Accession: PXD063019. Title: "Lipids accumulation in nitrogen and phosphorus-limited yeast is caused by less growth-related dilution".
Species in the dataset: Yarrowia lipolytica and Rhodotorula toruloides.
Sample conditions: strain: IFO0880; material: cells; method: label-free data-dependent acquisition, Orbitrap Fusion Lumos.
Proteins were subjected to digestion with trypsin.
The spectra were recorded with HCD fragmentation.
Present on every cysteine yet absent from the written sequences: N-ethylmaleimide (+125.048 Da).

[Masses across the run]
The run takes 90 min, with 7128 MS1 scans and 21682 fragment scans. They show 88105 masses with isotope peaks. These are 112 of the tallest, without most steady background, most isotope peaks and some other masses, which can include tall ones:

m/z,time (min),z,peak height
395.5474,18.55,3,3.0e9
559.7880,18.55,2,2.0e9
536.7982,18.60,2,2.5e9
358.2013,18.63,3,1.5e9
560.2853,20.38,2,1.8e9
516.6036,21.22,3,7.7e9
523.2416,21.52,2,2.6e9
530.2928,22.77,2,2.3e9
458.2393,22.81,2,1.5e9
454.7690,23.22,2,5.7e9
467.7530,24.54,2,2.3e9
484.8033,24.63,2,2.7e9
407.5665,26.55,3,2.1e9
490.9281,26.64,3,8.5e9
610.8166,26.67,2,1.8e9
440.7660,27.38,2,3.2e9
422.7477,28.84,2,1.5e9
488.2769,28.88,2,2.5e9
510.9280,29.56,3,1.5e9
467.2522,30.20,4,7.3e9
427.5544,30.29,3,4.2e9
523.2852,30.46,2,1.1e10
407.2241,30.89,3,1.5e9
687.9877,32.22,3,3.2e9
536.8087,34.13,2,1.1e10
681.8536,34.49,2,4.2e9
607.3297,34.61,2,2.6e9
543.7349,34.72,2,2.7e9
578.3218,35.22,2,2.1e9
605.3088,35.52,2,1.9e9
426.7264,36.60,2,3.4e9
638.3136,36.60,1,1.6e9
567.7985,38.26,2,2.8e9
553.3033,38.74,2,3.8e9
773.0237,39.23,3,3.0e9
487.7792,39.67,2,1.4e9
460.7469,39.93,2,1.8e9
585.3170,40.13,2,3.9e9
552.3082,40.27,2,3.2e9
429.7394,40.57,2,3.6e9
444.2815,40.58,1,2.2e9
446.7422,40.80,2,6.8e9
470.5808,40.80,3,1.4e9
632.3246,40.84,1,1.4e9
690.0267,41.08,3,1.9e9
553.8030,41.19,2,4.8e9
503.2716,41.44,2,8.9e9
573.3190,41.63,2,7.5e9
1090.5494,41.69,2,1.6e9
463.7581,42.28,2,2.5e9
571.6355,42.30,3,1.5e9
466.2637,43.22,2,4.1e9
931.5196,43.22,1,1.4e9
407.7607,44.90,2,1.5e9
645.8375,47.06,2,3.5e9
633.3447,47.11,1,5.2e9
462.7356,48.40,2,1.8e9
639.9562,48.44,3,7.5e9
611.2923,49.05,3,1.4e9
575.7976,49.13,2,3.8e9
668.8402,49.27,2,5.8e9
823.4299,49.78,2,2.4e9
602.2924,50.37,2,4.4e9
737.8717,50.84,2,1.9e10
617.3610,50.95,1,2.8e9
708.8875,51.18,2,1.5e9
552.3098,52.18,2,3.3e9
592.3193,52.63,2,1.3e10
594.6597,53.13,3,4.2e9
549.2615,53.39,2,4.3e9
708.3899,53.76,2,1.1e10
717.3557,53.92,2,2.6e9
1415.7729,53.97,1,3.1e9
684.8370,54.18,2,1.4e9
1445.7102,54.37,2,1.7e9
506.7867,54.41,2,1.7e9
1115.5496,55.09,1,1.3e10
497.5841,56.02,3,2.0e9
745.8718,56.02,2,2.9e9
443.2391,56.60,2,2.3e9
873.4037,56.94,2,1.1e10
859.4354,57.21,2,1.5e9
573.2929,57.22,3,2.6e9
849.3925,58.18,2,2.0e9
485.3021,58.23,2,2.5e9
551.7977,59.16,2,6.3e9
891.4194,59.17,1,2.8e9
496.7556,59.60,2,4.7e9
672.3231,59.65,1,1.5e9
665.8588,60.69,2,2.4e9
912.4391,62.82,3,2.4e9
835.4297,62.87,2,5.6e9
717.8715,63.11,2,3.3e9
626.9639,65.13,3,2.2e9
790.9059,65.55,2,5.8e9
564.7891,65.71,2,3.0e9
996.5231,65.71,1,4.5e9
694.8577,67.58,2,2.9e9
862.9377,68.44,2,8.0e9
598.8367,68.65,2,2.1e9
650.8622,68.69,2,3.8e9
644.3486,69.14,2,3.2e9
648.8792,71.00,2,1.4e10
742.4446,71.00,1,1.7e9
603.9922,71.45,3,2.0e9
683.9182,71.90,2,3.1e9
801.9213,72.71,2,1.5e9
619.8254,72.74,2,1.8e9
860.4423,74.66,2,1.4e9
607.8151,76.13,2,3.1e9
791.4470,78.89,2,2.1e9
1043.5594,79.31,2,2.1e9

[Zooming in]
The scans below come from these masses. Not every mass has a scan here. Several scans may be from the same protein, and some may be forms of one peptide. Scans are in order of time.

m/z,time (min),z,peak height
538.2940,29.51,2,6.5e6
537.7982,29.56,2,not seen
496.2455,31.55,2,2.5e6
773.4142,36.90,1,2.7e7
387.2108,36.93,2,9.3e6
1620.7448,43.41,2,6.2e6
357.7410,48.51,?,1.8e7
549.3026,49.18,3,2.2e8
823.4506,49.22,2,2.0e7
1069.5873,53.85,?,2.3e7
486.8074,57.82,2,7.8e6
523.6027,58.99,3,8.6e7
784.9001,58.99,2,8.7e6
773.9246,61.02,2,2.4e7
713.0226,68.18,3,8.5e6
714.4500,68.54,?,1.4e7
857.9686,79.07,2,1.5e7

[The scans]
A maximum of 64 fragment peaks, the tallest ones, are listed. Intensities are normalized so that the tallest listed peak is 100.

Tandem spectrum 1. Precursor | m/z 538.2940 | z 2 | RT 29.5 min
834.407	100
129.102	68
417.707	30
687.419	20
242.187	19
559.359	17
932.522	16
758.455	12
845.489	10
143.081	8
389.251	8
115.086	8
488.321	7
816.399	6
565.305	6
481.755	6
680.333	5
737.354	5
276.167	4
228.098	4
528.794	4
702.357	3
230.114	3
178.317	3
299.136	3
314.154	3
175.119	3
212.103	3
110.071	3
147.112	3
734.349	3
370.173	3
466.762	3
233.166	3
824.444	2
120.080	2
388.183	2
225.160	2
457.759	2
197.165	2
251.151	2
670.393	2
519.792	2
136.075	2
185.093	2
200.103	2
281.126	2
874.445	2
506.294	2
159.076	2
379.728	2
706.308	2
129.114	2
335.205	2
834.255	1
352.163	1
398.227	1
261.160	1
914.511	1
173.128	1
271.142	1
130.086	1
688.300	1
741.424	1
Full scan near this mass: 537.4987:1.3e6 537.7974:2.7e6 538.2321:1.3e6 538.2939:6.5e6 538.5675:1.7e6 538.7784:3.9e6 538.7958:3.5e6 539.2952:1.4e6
Explained peaks: a2 115.086 | R immonium 129.114 | b2 143.081 | y1 175.119 | b3-H2O 212.103 | b3 230.114 | int. AQA 271.142 | y2 276.167 | b4-H2O 299.136 | y6-H2O²⁺ 335.205 | b5-H2O 370.173 | y7²⁺ 379.728 | b5 388.183 | y3 389.251 | y9-H2O²⁺ 457.759 | y9²⁺ 466.762 | y4 488.321 | parent-H2O²⁺ 528.794 | y5 559.359 | y6-NH3 670.393 | y6 687.419 | y7-NH3 741.424 | y7 758.455 | y8 845.489 | y9-H2O 914.511 | y9 932.522
Suggested sequence: AASSAQAVLTR at M+1
Confidence in the match: 90%

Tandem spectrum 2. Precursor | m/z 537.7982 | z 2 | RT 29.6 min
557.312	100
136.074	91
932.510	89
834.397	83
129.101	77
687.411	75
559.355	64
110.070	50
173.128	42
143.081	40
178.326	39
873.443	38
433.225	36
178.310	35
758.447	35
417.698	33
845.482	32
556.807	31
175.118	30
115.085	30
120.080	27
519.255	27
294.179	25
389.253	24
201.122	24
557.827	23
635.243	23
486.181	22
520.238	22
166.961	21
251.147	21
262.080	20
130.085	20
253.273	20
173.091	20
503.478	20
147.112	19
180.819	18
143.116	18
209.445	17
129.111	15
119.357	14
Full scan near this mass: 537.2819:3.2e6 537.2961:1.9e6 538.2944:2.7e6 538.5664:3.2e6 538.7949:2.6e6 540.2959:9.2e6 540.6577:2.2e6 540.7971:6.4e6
Explained peaks: a2 115.085 | b2 143.081 | y1 175.118 | y3 389.253 | y5 559.355 | y6 687.411 | y7 758.447 | y8 845.482 | y9 932.510
Suggested sequence: AASSAQAVLTR
Confidence in the match: 99%

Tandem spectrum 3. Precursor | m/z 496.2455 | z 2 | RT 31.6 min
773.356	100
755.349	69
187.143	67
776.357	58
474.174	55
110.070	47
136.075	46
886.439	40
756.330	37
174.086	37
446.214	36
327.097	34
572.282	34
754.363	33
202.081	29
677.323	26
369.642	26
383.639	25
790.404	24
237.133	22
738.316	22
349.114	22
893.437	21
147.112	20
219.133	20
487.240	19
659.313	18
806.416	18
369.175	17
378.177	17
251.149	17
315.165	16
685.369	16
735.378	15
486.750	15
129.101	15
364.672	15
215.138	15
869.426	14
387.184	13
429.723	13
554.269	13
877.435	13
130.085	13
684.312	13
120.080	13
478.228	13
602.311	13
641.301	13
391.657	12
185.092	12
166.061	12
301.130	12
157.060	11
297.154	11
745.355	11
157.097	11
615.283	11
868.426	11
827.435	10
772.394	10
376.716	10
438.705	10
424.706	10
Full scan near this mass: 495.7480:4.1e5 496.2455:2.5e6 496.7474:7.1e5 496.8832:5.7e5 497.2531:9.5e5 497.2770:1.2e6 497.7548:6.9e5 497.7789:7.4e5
Explained peaks: H immonium 110.070 | Y immonium 136.075 | a2 174.086 | b2 202.081 | y2 219.133 | b3-H2O 297.154 | int. YH 301.130 | b3 315.165 | b7-H2O²⁺ 378.177 | b7²⁺ 387.184 | b4 478.228 | parent-H2O²⁺ 487.240 | b5 615.283 | y6-H2O 659.313 | y6 677.323 | b6-H2O 684.312 | a7 745.355 | b7-H2O 755.349 | b7-NH3 756.330 | y7-H2O 772.394 | b7 773.356 | y7 790.404 | b8-H2O 868.426 | y8 877.435 | b8 886.439
Suggested sequence: NSIYHSAIS
Confidence in the match: 99%

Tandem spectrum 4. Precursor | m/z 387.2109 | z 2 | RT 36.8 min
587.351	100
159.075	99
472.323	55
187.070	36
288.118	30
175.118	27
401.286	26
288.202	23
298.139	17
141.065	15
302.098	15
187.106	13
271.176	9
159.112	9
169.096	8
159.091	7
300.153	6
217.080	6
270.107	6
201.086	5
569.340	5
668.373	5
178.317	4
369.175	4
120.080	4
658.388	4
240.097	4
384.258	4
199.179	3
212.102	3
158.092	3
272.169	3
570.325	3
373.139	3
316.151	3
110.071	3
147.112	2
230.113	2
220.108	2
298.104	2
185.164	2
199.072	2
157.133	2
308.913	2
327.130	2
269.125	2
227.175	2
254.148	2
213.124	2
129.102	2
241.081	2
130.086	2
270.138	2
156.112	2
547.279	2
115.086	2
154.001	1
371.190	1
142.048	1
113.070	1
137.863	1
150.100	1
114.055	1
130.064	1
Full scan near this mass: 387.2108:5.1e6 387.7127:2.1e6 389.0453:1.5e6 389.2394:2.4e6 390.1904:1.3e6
Explained peaks: y1-NH3 158.092 | a2 159.075 | y1 175.118 | b2 187.070 | int. IL-CO 199.179 | int. IL 227.175 | y2-NH3 271.176 | y2 288.202 | int. DAI 300.153 | b3 302.098 | int. ADAI 371.190 | b4 373.139 | y3-NH3 384.258 | y3 401.286 | y4 472.323 | y5-H2O 569.340 | y5-NH3 570.325 | y5 587.351 | y6 658.388
Suggested sequence: DADAILR
Confidence in the match: 90%
Runners-up: GEDAIIR 5%

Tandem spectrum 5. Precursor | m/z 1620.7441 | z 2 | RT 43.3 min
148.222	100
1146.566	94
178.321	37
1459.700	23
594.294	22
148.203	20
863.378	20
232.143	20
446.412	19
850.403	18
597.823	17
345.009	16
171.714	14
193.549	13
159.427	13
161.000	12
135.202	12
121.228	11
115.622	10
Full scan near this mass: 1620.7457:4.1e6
Explained peaks: y2 232.143 | y5 594.294 | y7 850.403 | y10 1146.566 | y13 1459.700
Suggested sequence: (+42.01)-AYQQGPAQGQQYYQQGQQPAQQQQAYGR
Confidence in the match: 60%

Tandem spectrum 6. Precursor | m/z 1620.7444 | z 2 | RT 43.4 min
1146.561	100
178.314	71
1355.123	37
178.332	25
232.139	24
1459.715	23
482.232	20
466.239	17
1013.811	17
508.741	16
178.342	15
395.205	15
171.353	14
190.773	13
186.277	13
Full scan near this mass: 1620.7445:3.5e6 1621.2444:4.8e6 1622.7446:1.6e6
Explained peaks: y2 232.139 | y3 395.205 | y4 466.239 | int. PAQGQ 482.232 | y10 1146.561 | y13 1459.715
Suggested sequence: (+42.01)-AYQQGPAQGQQYYQQGQQPAQQQQAYGR
Confidence in the match: 60%

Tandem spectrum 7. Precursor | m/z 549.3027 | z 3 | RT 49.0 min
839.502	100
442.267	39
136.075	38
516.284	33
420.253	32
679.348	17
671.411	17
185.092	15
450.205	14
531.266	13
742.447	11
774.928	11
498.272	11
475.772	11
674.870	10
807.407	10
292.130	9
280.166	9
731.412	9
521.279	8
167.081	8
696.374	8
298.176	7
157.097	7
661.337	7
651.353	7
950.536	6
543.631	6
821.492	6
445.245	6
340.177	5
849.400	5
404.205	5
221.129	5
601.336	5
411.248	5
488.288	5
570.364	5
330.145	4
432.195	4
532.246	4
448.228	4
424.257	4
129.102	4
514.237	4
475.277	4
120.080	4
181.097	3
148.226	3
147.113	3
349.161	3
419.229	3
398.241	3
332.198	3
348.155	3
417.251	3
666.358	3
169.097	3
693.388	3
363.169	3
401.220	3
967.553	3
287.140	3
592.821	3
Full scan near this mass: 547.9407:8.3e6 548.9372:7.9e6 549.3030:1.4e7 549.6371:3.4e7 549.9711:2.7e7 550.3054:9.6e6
Explained peaks: F immonium 120.080 | y1-H2O 129.102 | Y immonium 136.075 | y1 147.113 | a2 157.097 | b2-H2O 167.081 | int. PA 169.097 | b2 185.092 | b3-H2O 280.166 | int. YQ 292.130 | b3 298.176 | int. LFA 332.198 | int. AYQ 363.169 | int. PATK 398.241 | y8-H2O²⁺ 411.248 | a4 417.251 | int. SLFA 419.229 | y8²⁺ 420.253 | y4-H2O 424.257 | y4 442.267 | b4 445.245 | y9-H2O²⁺ 475.277 | y9-NH3²⁺ 475.772 | a5 488.288 | b5-H2O 498.272 | b5 516.284 | parent-NH3³⁺ 543.631 | y5 570.364 | y11-NH3²⁺ 592.821 | y11²⁺ 601.336 | b12²⁺ 651.353 | b6-H2O 661.337 | y12-NH3²⁺ 666.358 | y6 671.411 | y12²⁺ 674.870 | b6 679.348 | y13²⁺ 731.412 | y7 742.447 | y14²⁺ 774.928 | b7 807.407 | y8-H2O 821.492 | y8 839.502 | y9-NH3 950.536 | y9 967.553
Suggested sequence: PSLFAYQPATKPPTK
Confidence in the match: 99%

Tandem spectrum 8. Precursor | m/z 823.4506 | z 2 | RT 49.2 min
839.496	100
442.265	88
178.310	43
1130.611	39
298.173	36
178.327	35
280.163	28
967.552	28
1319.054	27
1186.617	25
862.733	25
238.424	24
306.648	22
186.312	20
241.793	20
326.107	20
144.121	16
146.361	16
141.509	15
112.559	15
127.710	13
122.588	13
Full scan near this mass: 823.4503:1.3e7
The same neutral mass as scan 7, in a different charge state and at about the same time. The peaks in common include scan 7's b3, y4, y8 and y9.
Explained peaks: b3-H2O 280.163 | b3 298.173 | y4 442.265 | y8 839.496 | y9 967.552 | y10 1130.611 | b11-H2O 1186.617
Suggested sequence: PSLFAYQPATKPPTK
Confidence in the match: 90%

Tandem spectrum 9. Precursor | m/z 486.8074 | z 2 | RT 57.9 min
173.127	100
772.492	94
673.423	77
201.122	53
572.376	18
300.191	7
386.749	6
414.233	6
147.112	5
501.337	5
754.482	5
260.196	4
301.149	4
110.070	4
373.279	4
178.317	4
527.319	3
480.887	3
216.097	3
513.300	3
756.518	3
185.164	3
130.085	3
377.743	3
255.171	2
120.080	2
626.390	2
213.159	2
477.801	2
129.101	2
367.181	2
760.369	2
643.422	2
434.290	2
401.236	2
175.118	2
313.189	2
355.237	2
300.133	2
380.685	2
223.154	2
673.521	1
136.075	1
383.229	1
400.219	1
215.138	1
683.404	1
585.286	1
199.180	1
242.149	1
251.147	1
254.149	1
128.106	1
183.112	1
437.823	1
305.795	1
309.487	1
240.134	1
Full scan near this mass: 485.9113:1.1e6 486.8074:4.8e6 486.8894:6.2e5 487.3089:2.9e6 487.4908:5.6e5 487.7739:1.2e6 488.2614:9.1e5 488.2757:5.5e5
Explained peaks: y1-H2O 129.101 | y1-NH3 130.085 | y1 147.112 | a2 173.127 | b2-H2O 183.112 | int. LV-CO 185.164 | b2 201.122 | int. LV 213.159 | int. QL 242.149 | y2 260.196 | b3 300.191 | int. TAQ 301.149 | int. AQL 313.189 | y3 373.279 | y7-H2O²⁺ 377.743 | b4-H2O 383.229 | y7²⁺ 386.749 | int. VTAQ 400.219 | b4 401.236 | int. TAQL 414.233 | y8-H2O²⁺ 434.290 | parent-H2O²⁺ 477.801 | y4 501.337 | y5 572.376 | y6 673.423 | y7-H2O 754.482 | y7 772.492
Suggested sequence: SLVTAQLLK
Confidence in the match: 99%

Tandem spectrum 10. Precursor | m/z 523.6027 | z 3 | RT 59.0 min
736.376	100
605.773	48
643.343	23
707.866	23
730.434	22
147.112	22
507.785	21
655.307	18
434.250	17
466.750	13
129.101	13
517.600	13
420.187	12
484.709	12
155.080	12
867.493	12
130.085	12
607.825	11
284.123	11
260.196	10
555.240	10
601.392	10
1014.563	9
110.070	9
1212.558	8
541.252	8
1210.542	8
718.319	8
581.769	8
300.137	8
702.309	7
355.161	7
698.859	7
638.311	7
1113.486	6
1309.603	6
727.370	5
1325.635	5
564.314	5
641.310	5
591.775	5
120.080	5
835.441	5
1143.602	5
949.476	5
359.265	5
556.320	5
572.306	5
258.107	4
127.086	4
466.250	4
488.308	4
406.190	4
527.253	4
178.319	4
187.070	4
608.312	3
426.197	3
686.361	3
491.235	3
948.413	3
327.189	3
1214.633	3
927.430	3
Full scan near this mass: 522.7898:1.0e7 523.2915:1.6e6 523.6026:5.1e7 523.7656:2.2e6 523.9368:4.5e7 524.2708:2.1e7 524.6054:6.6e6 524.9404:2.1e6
Explained peaks: H immonium 110.070 | F immonium 120.080 | a2 127.086 | y1-H2O 129.101 | y1-NH3 130.085 | y1 147.112 | b2 155.080 | int. GE 187.070 | int. GEA 258.107 | y2 260.196 | b3 284.123 | b4 355.161 | y3 359.265 | b8²⁺ 420.187 | b5 426.197 | y7²⁺ 434.250 | b9²⁺ 484.709 | y4 488.308 | y8²⁺ 507.785 | parent-H2O³⁺ 517.600 | b10²⁺ 541.252 | b6 555.240 | y9²⁺ 572.306 | y5 601.392 | b11²⁺ 605.773 | y10²⁺ 607.825 | y11²⁺ 643.343 | b12²⁺ 655.307 | y12-H2O²⁺ 698.859 | b7 702.309 | y12²⁺ 707.866 | y13-H2O²⁺ 727.370 | y6 730.434 | y13²⁺ 736.376 | y7 867.493 | y8 1014.563 | y9 1143.602 | b11 1210.542 | y10 1214.633 | b12 1309.603
Suggested sequence: PGEAAEFHELEVLK
Confidence in the match: 99%

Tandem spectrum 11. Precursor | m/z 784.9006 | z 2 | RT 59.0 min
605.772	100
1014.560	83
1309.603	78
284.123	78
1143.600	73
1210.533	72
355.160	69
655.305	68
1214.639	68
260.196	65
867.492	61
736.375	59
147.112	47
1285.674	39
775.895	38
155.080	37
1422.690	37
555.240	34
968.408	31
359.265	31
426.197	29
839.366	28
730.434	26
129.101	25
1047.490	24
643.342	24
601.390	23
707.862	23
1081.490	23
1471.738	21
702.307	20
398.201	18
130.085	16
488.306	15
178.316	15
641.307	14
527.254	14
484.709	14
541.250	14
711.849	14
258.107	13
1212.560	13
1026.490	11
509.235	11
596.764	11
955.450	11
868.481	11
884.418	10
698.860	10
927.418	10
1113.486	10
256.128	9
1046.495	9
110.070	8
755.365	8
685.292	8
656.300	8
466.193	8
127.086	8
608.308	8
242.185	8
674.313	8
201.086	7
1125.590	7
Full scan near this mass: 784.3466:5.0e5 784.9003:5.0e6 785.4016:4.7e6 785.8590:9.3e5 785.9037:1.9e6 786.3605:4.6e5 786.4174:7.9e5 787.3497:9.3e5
Same neutral mass as scan 10, at another charge and at about the same time. The peaks in common include scan 10's y6, y7, y8, y9, y10, y11²⁺, y12²⁺ and y13²⁺.
Explained peaks: H immonium 110.070 | a2 127.086 | y1-H2O 129.101 | y1-NH3 130.085 | y1 147.112 | b2 155.080 | int. EA 201.086 | y2-H2O 242.185 | a3 256.128 | int. GEA 258.107 | y2 260.196 | b3 284.123 | b4 355.160 | y3 359.265 | a5 398.201 | b5 426.197 | b9²⁺ 484.709 | y4 488.306 | int. HELE 509.235 | b10²⁺ 541.250 | b6 555.240 | b11-H2O²⁺ 596.764 | y5 601.390 | b11²⁺ 605.772 | y11²⁺ 643.342 | b12²⁺ 655.305 | a7 674.313 | y12-H2O²⁺ 698.860 | b7 702.307 | y12²⁺ 707.862 | b13²⁺ 711.849 | y6 730.434 | y13²⁺ 736.375 | parent-H2O²⁺ 775.895 | b8 839.366 | y7 867.492 | b9 968.408 | y8 1014.560 | b10 1081.490 | y9-H2O 1125.590 | y9 1143.600 | b11 1210.533 | y10 1214.639 | y11 1285.674 | b12 1309.603 | b13 1422.690 | y13 1471.738
Suggested sequence: PGEAAEFHELEVLK
Confidence in the match: 99%

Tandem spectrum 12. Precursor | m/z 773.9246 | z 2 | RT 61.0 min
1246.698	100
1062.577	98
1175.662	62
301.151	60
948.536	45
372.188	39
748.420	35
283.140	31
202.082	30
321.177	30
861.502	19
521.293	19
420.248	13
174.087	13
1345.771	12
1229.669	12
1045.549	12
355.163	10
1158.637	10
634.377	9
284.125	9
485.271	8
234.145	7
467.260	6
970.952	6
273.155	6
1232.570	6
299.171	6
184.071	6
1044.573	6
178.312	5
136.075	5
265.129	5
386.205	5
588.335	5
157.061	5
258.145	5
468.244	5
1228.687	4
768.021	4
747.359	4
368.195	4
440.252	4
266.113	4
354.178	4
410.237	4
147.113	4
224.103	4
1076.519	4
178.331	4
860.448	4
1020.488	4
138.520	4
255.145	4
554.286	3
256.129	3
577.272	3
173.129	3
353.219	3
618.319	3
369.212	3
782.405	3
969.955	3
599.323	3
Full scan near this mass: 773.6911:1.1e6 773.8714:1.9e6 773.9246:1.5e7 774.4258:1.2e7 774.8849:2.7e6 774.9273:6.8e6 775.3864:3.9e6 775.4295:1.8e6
Explained peaks: y1 147.113 | a2 174.087 | b2-H2O 184.071 | b2 202.082 | y2 234.145 | int. SVA 258.145 | a3 273.155 | b3-H2O 283.140 | b3-NH3 284.125 | int. ALN 299.171 | b3 301.151 | y3 321.177 | b4-H2O 354.178 | b4-NH3 355.163 | b4 372.188 | int. ALNS 386.205 | y4 420.248 | b5-H2O 467.260 | b5-NH3 468.244 | b5 485.271 | y5 521.293 | y11²⁺ 588.335 | y6 634.377 | y7 748.420 | b8-NH3 782.405 | y8 861.502 | y9 948.536 | y10-H2O 1044.573 | y10-NH3 1045.549 | y10 1062.577 | y11-NH3 1158.637 | y11 1175.662 | y12-H2O 1228.687 | y12-NH3 1229.669 | y12 1246.698 | y13 1345.771
Suggested sequence: NSVALNSINLTVSSK
Confidence in the match: 99%

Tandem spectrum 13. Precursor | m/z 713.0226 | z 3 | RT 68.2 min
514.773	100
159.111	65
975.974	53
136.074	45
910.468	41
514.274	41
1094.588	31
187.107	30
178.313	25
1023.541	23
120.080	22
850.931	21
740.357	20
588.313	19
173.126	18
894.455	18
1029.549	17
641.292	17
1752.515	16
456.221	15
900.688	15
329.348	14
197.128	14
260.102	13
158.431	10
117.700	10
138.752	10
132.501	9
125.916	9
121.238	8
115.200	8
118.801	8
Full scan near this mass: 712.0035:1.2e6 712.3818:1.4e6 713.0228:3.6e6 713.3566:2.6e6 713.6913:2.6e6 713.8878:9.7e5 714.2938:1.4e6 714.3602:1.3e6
Explained peaks: Y immonium 136.074 | a2 159.111 | b2 187.107 | y4 456.221 | y6 641.292 | y7 740.357 | y17²⁺ 850.931 | y18²⁺ 894.455 | y9 910.468 | y19²⁺ 975.974 | y10 1023.541 | y11 1094.588
Suggested sequence: SVYSEGGSLYALGLVNAN(+0.98)HGK
Confidence in the match: 70%
Runners-up: SVYSEGGSLYALGLVN(+0.98)ANHGK 15%

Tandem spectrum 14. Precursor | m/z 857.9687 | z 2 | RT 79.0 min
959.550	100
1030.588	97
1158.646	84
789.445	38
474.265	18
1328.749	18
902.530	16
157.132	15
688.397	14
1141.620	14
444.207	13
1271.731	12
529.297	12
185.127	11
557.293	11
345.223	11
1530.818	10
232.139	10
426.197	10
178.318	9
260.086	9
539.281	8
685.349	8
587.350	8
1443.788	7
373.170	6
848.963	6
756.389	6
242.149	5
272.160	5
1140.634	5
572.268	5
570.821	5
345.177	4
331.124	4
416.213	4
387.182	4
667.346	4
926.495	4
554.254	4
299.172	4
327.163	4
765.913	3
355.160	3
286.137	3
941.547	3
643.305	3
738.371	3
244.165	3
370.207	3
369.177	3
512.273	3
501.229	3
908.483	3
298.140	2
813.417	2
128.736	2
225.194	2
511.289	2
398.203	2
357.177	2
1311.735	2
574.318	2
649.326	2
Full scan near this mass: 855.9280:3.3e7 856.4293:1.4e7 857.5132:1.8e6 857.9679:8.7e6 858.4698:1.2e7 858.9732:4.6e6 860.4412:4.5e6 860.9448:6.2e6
Explained peaks: a2 157.132 | b2 185.127 | y2 232.139 | int. LQ 242.149 | a3 244.165 | int. SDG 260.086 | b3 272.160 | int. DGL 286.137 | int. GLQ 299.172 | y3 345.223 | b4-H2O 369.177 | int. GLQA 370.207 | int. LSDG 373.170 | b4 387.182 | a5 416.213 | b5-H2O 426.197 | b5 444.207 | y4 474.265 | a6 529.297 | b6-H2O 539.281 | b6 557.293 | y11-H2O²⁺ 570.821 | y5 587.350 | b7-H2O 667.346 | b7 685.349 | y6 688.397 | b8-H2O 738.371 | b8 756.389 | y15²⁺ 765.913 | y7 789.445 | b9 813.417 | parent-H2O²⁺ 848.963 | y8 902.530 | b10-H2O 908.483 | b10 926.495 | y9-H2O 941.547 | y9 959.550 | y10 1030.588 | y11-H2O 1140.634 | y11-NH3 1141.620 | y11 1158.646 | y12 1271.731 | y13-NH3 1311.735 | y13 1328.749 | y14 1443.788 | y15 1530.818
Suggested sequence: ALSDGLQAGLTTIELGR
Confidence in the match: 99%

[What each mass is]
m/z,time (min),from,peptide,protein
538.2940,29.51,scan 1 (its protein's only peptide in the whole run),AASSAQAVLTR at M+1,asparaginase (A0A511KK90) (rests on one peptide)
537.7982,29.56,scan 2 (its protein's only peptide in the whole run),AASSAQAVLTR,asparaginase (A0A511KK90) (rests on one peptide)
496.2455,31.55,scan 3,NSIYHSAIS,26S proteasome regulatory subunit RPN2 (A0A0K3CFE6)
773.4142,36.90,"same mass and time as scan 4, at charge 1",DADAILR,26S proteasome regulatory subunit RPN2 (A0A0K3CFE6)
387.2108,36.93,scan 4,DADAILR,26S proteasome regulatory subunit RPN2 (A0A0K3CFE6)
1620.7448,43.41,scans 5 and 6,(+42.01)-AYQQGPAQGQQYYQQGQQPAQQQQAYGR (uncertain),"Serine/threonine-protein kinase CBK1 (A0A2T0A0Q5), if the peptide is right"
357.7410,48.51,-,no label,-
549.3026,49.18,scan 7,PSLFAYQPATKPPTK,26S proteasome regulatory subunit RPN2 (A0A0K3CFE6)
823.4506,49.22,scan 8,PSLFAYQPATKPPTK,26S proteasome regulatory subunit RPN2 (A0A0K3CFE6)
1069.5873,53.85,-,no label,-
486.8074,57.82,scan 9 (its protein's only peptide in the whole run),SLVTAQLLK,"BY PROTMAP: gi|472581146|gb|EMS18895.1| MFS transporter, monocarboxylic acid transporter [Rhodosporidium toruloides NP11] gi|647402791|emb|CDR48992.1| RHTO0S22e00804g1_1 [Rhodosporidium toruloides] (A0A0K3CQQ4) (rests on one peptide)"
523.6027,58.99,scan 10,PGEAAEFHELEVLK,26S proteasome regulatory subunit RPN2 (A0A0K3CFE6)
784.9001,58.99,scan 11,PGEAAEFHELEVLK,26S proteasome regulatory subunit RPN2 (A0A0K3CFE6)
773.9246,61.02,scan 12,NSVALNSINLTVSSK,Serine/threonine-protein kinase CBK1 (A0A2T0A0Q5)
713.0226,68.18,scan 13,SVYSEGGSLYALGLVNAN(+0.98)HGK (site uncertain),26S proteasome regulatory subunit RPN2 (A0A0K3CFE6)
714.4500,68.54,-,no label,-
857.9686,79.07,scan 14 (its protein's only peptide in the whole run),ALSDGLQAGLTTIELGR,BY PROTMAP: gi|472582356|gb|EMS20048.1| cell division control protein 23 [Rhodosporidium toruloides NP11] gi|647400260|emb|CDR45565.1| RHTO0S11e02036g1_1 [Rhodosporidium toruloides] (A0A0K3CB45) (rests on one peptide)

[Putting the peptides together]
- Scans 3, 4, 7, 8, 10, 11 and 13: 5 peptides of 26S proteasome regulatory subunit RPN2 (FGENESH: predicted gene_3.233, A0A0K3CFE6). These scans cover residues 364-372, 440-460, 579-585, 814-828 and 973-986 of its 1035 residues.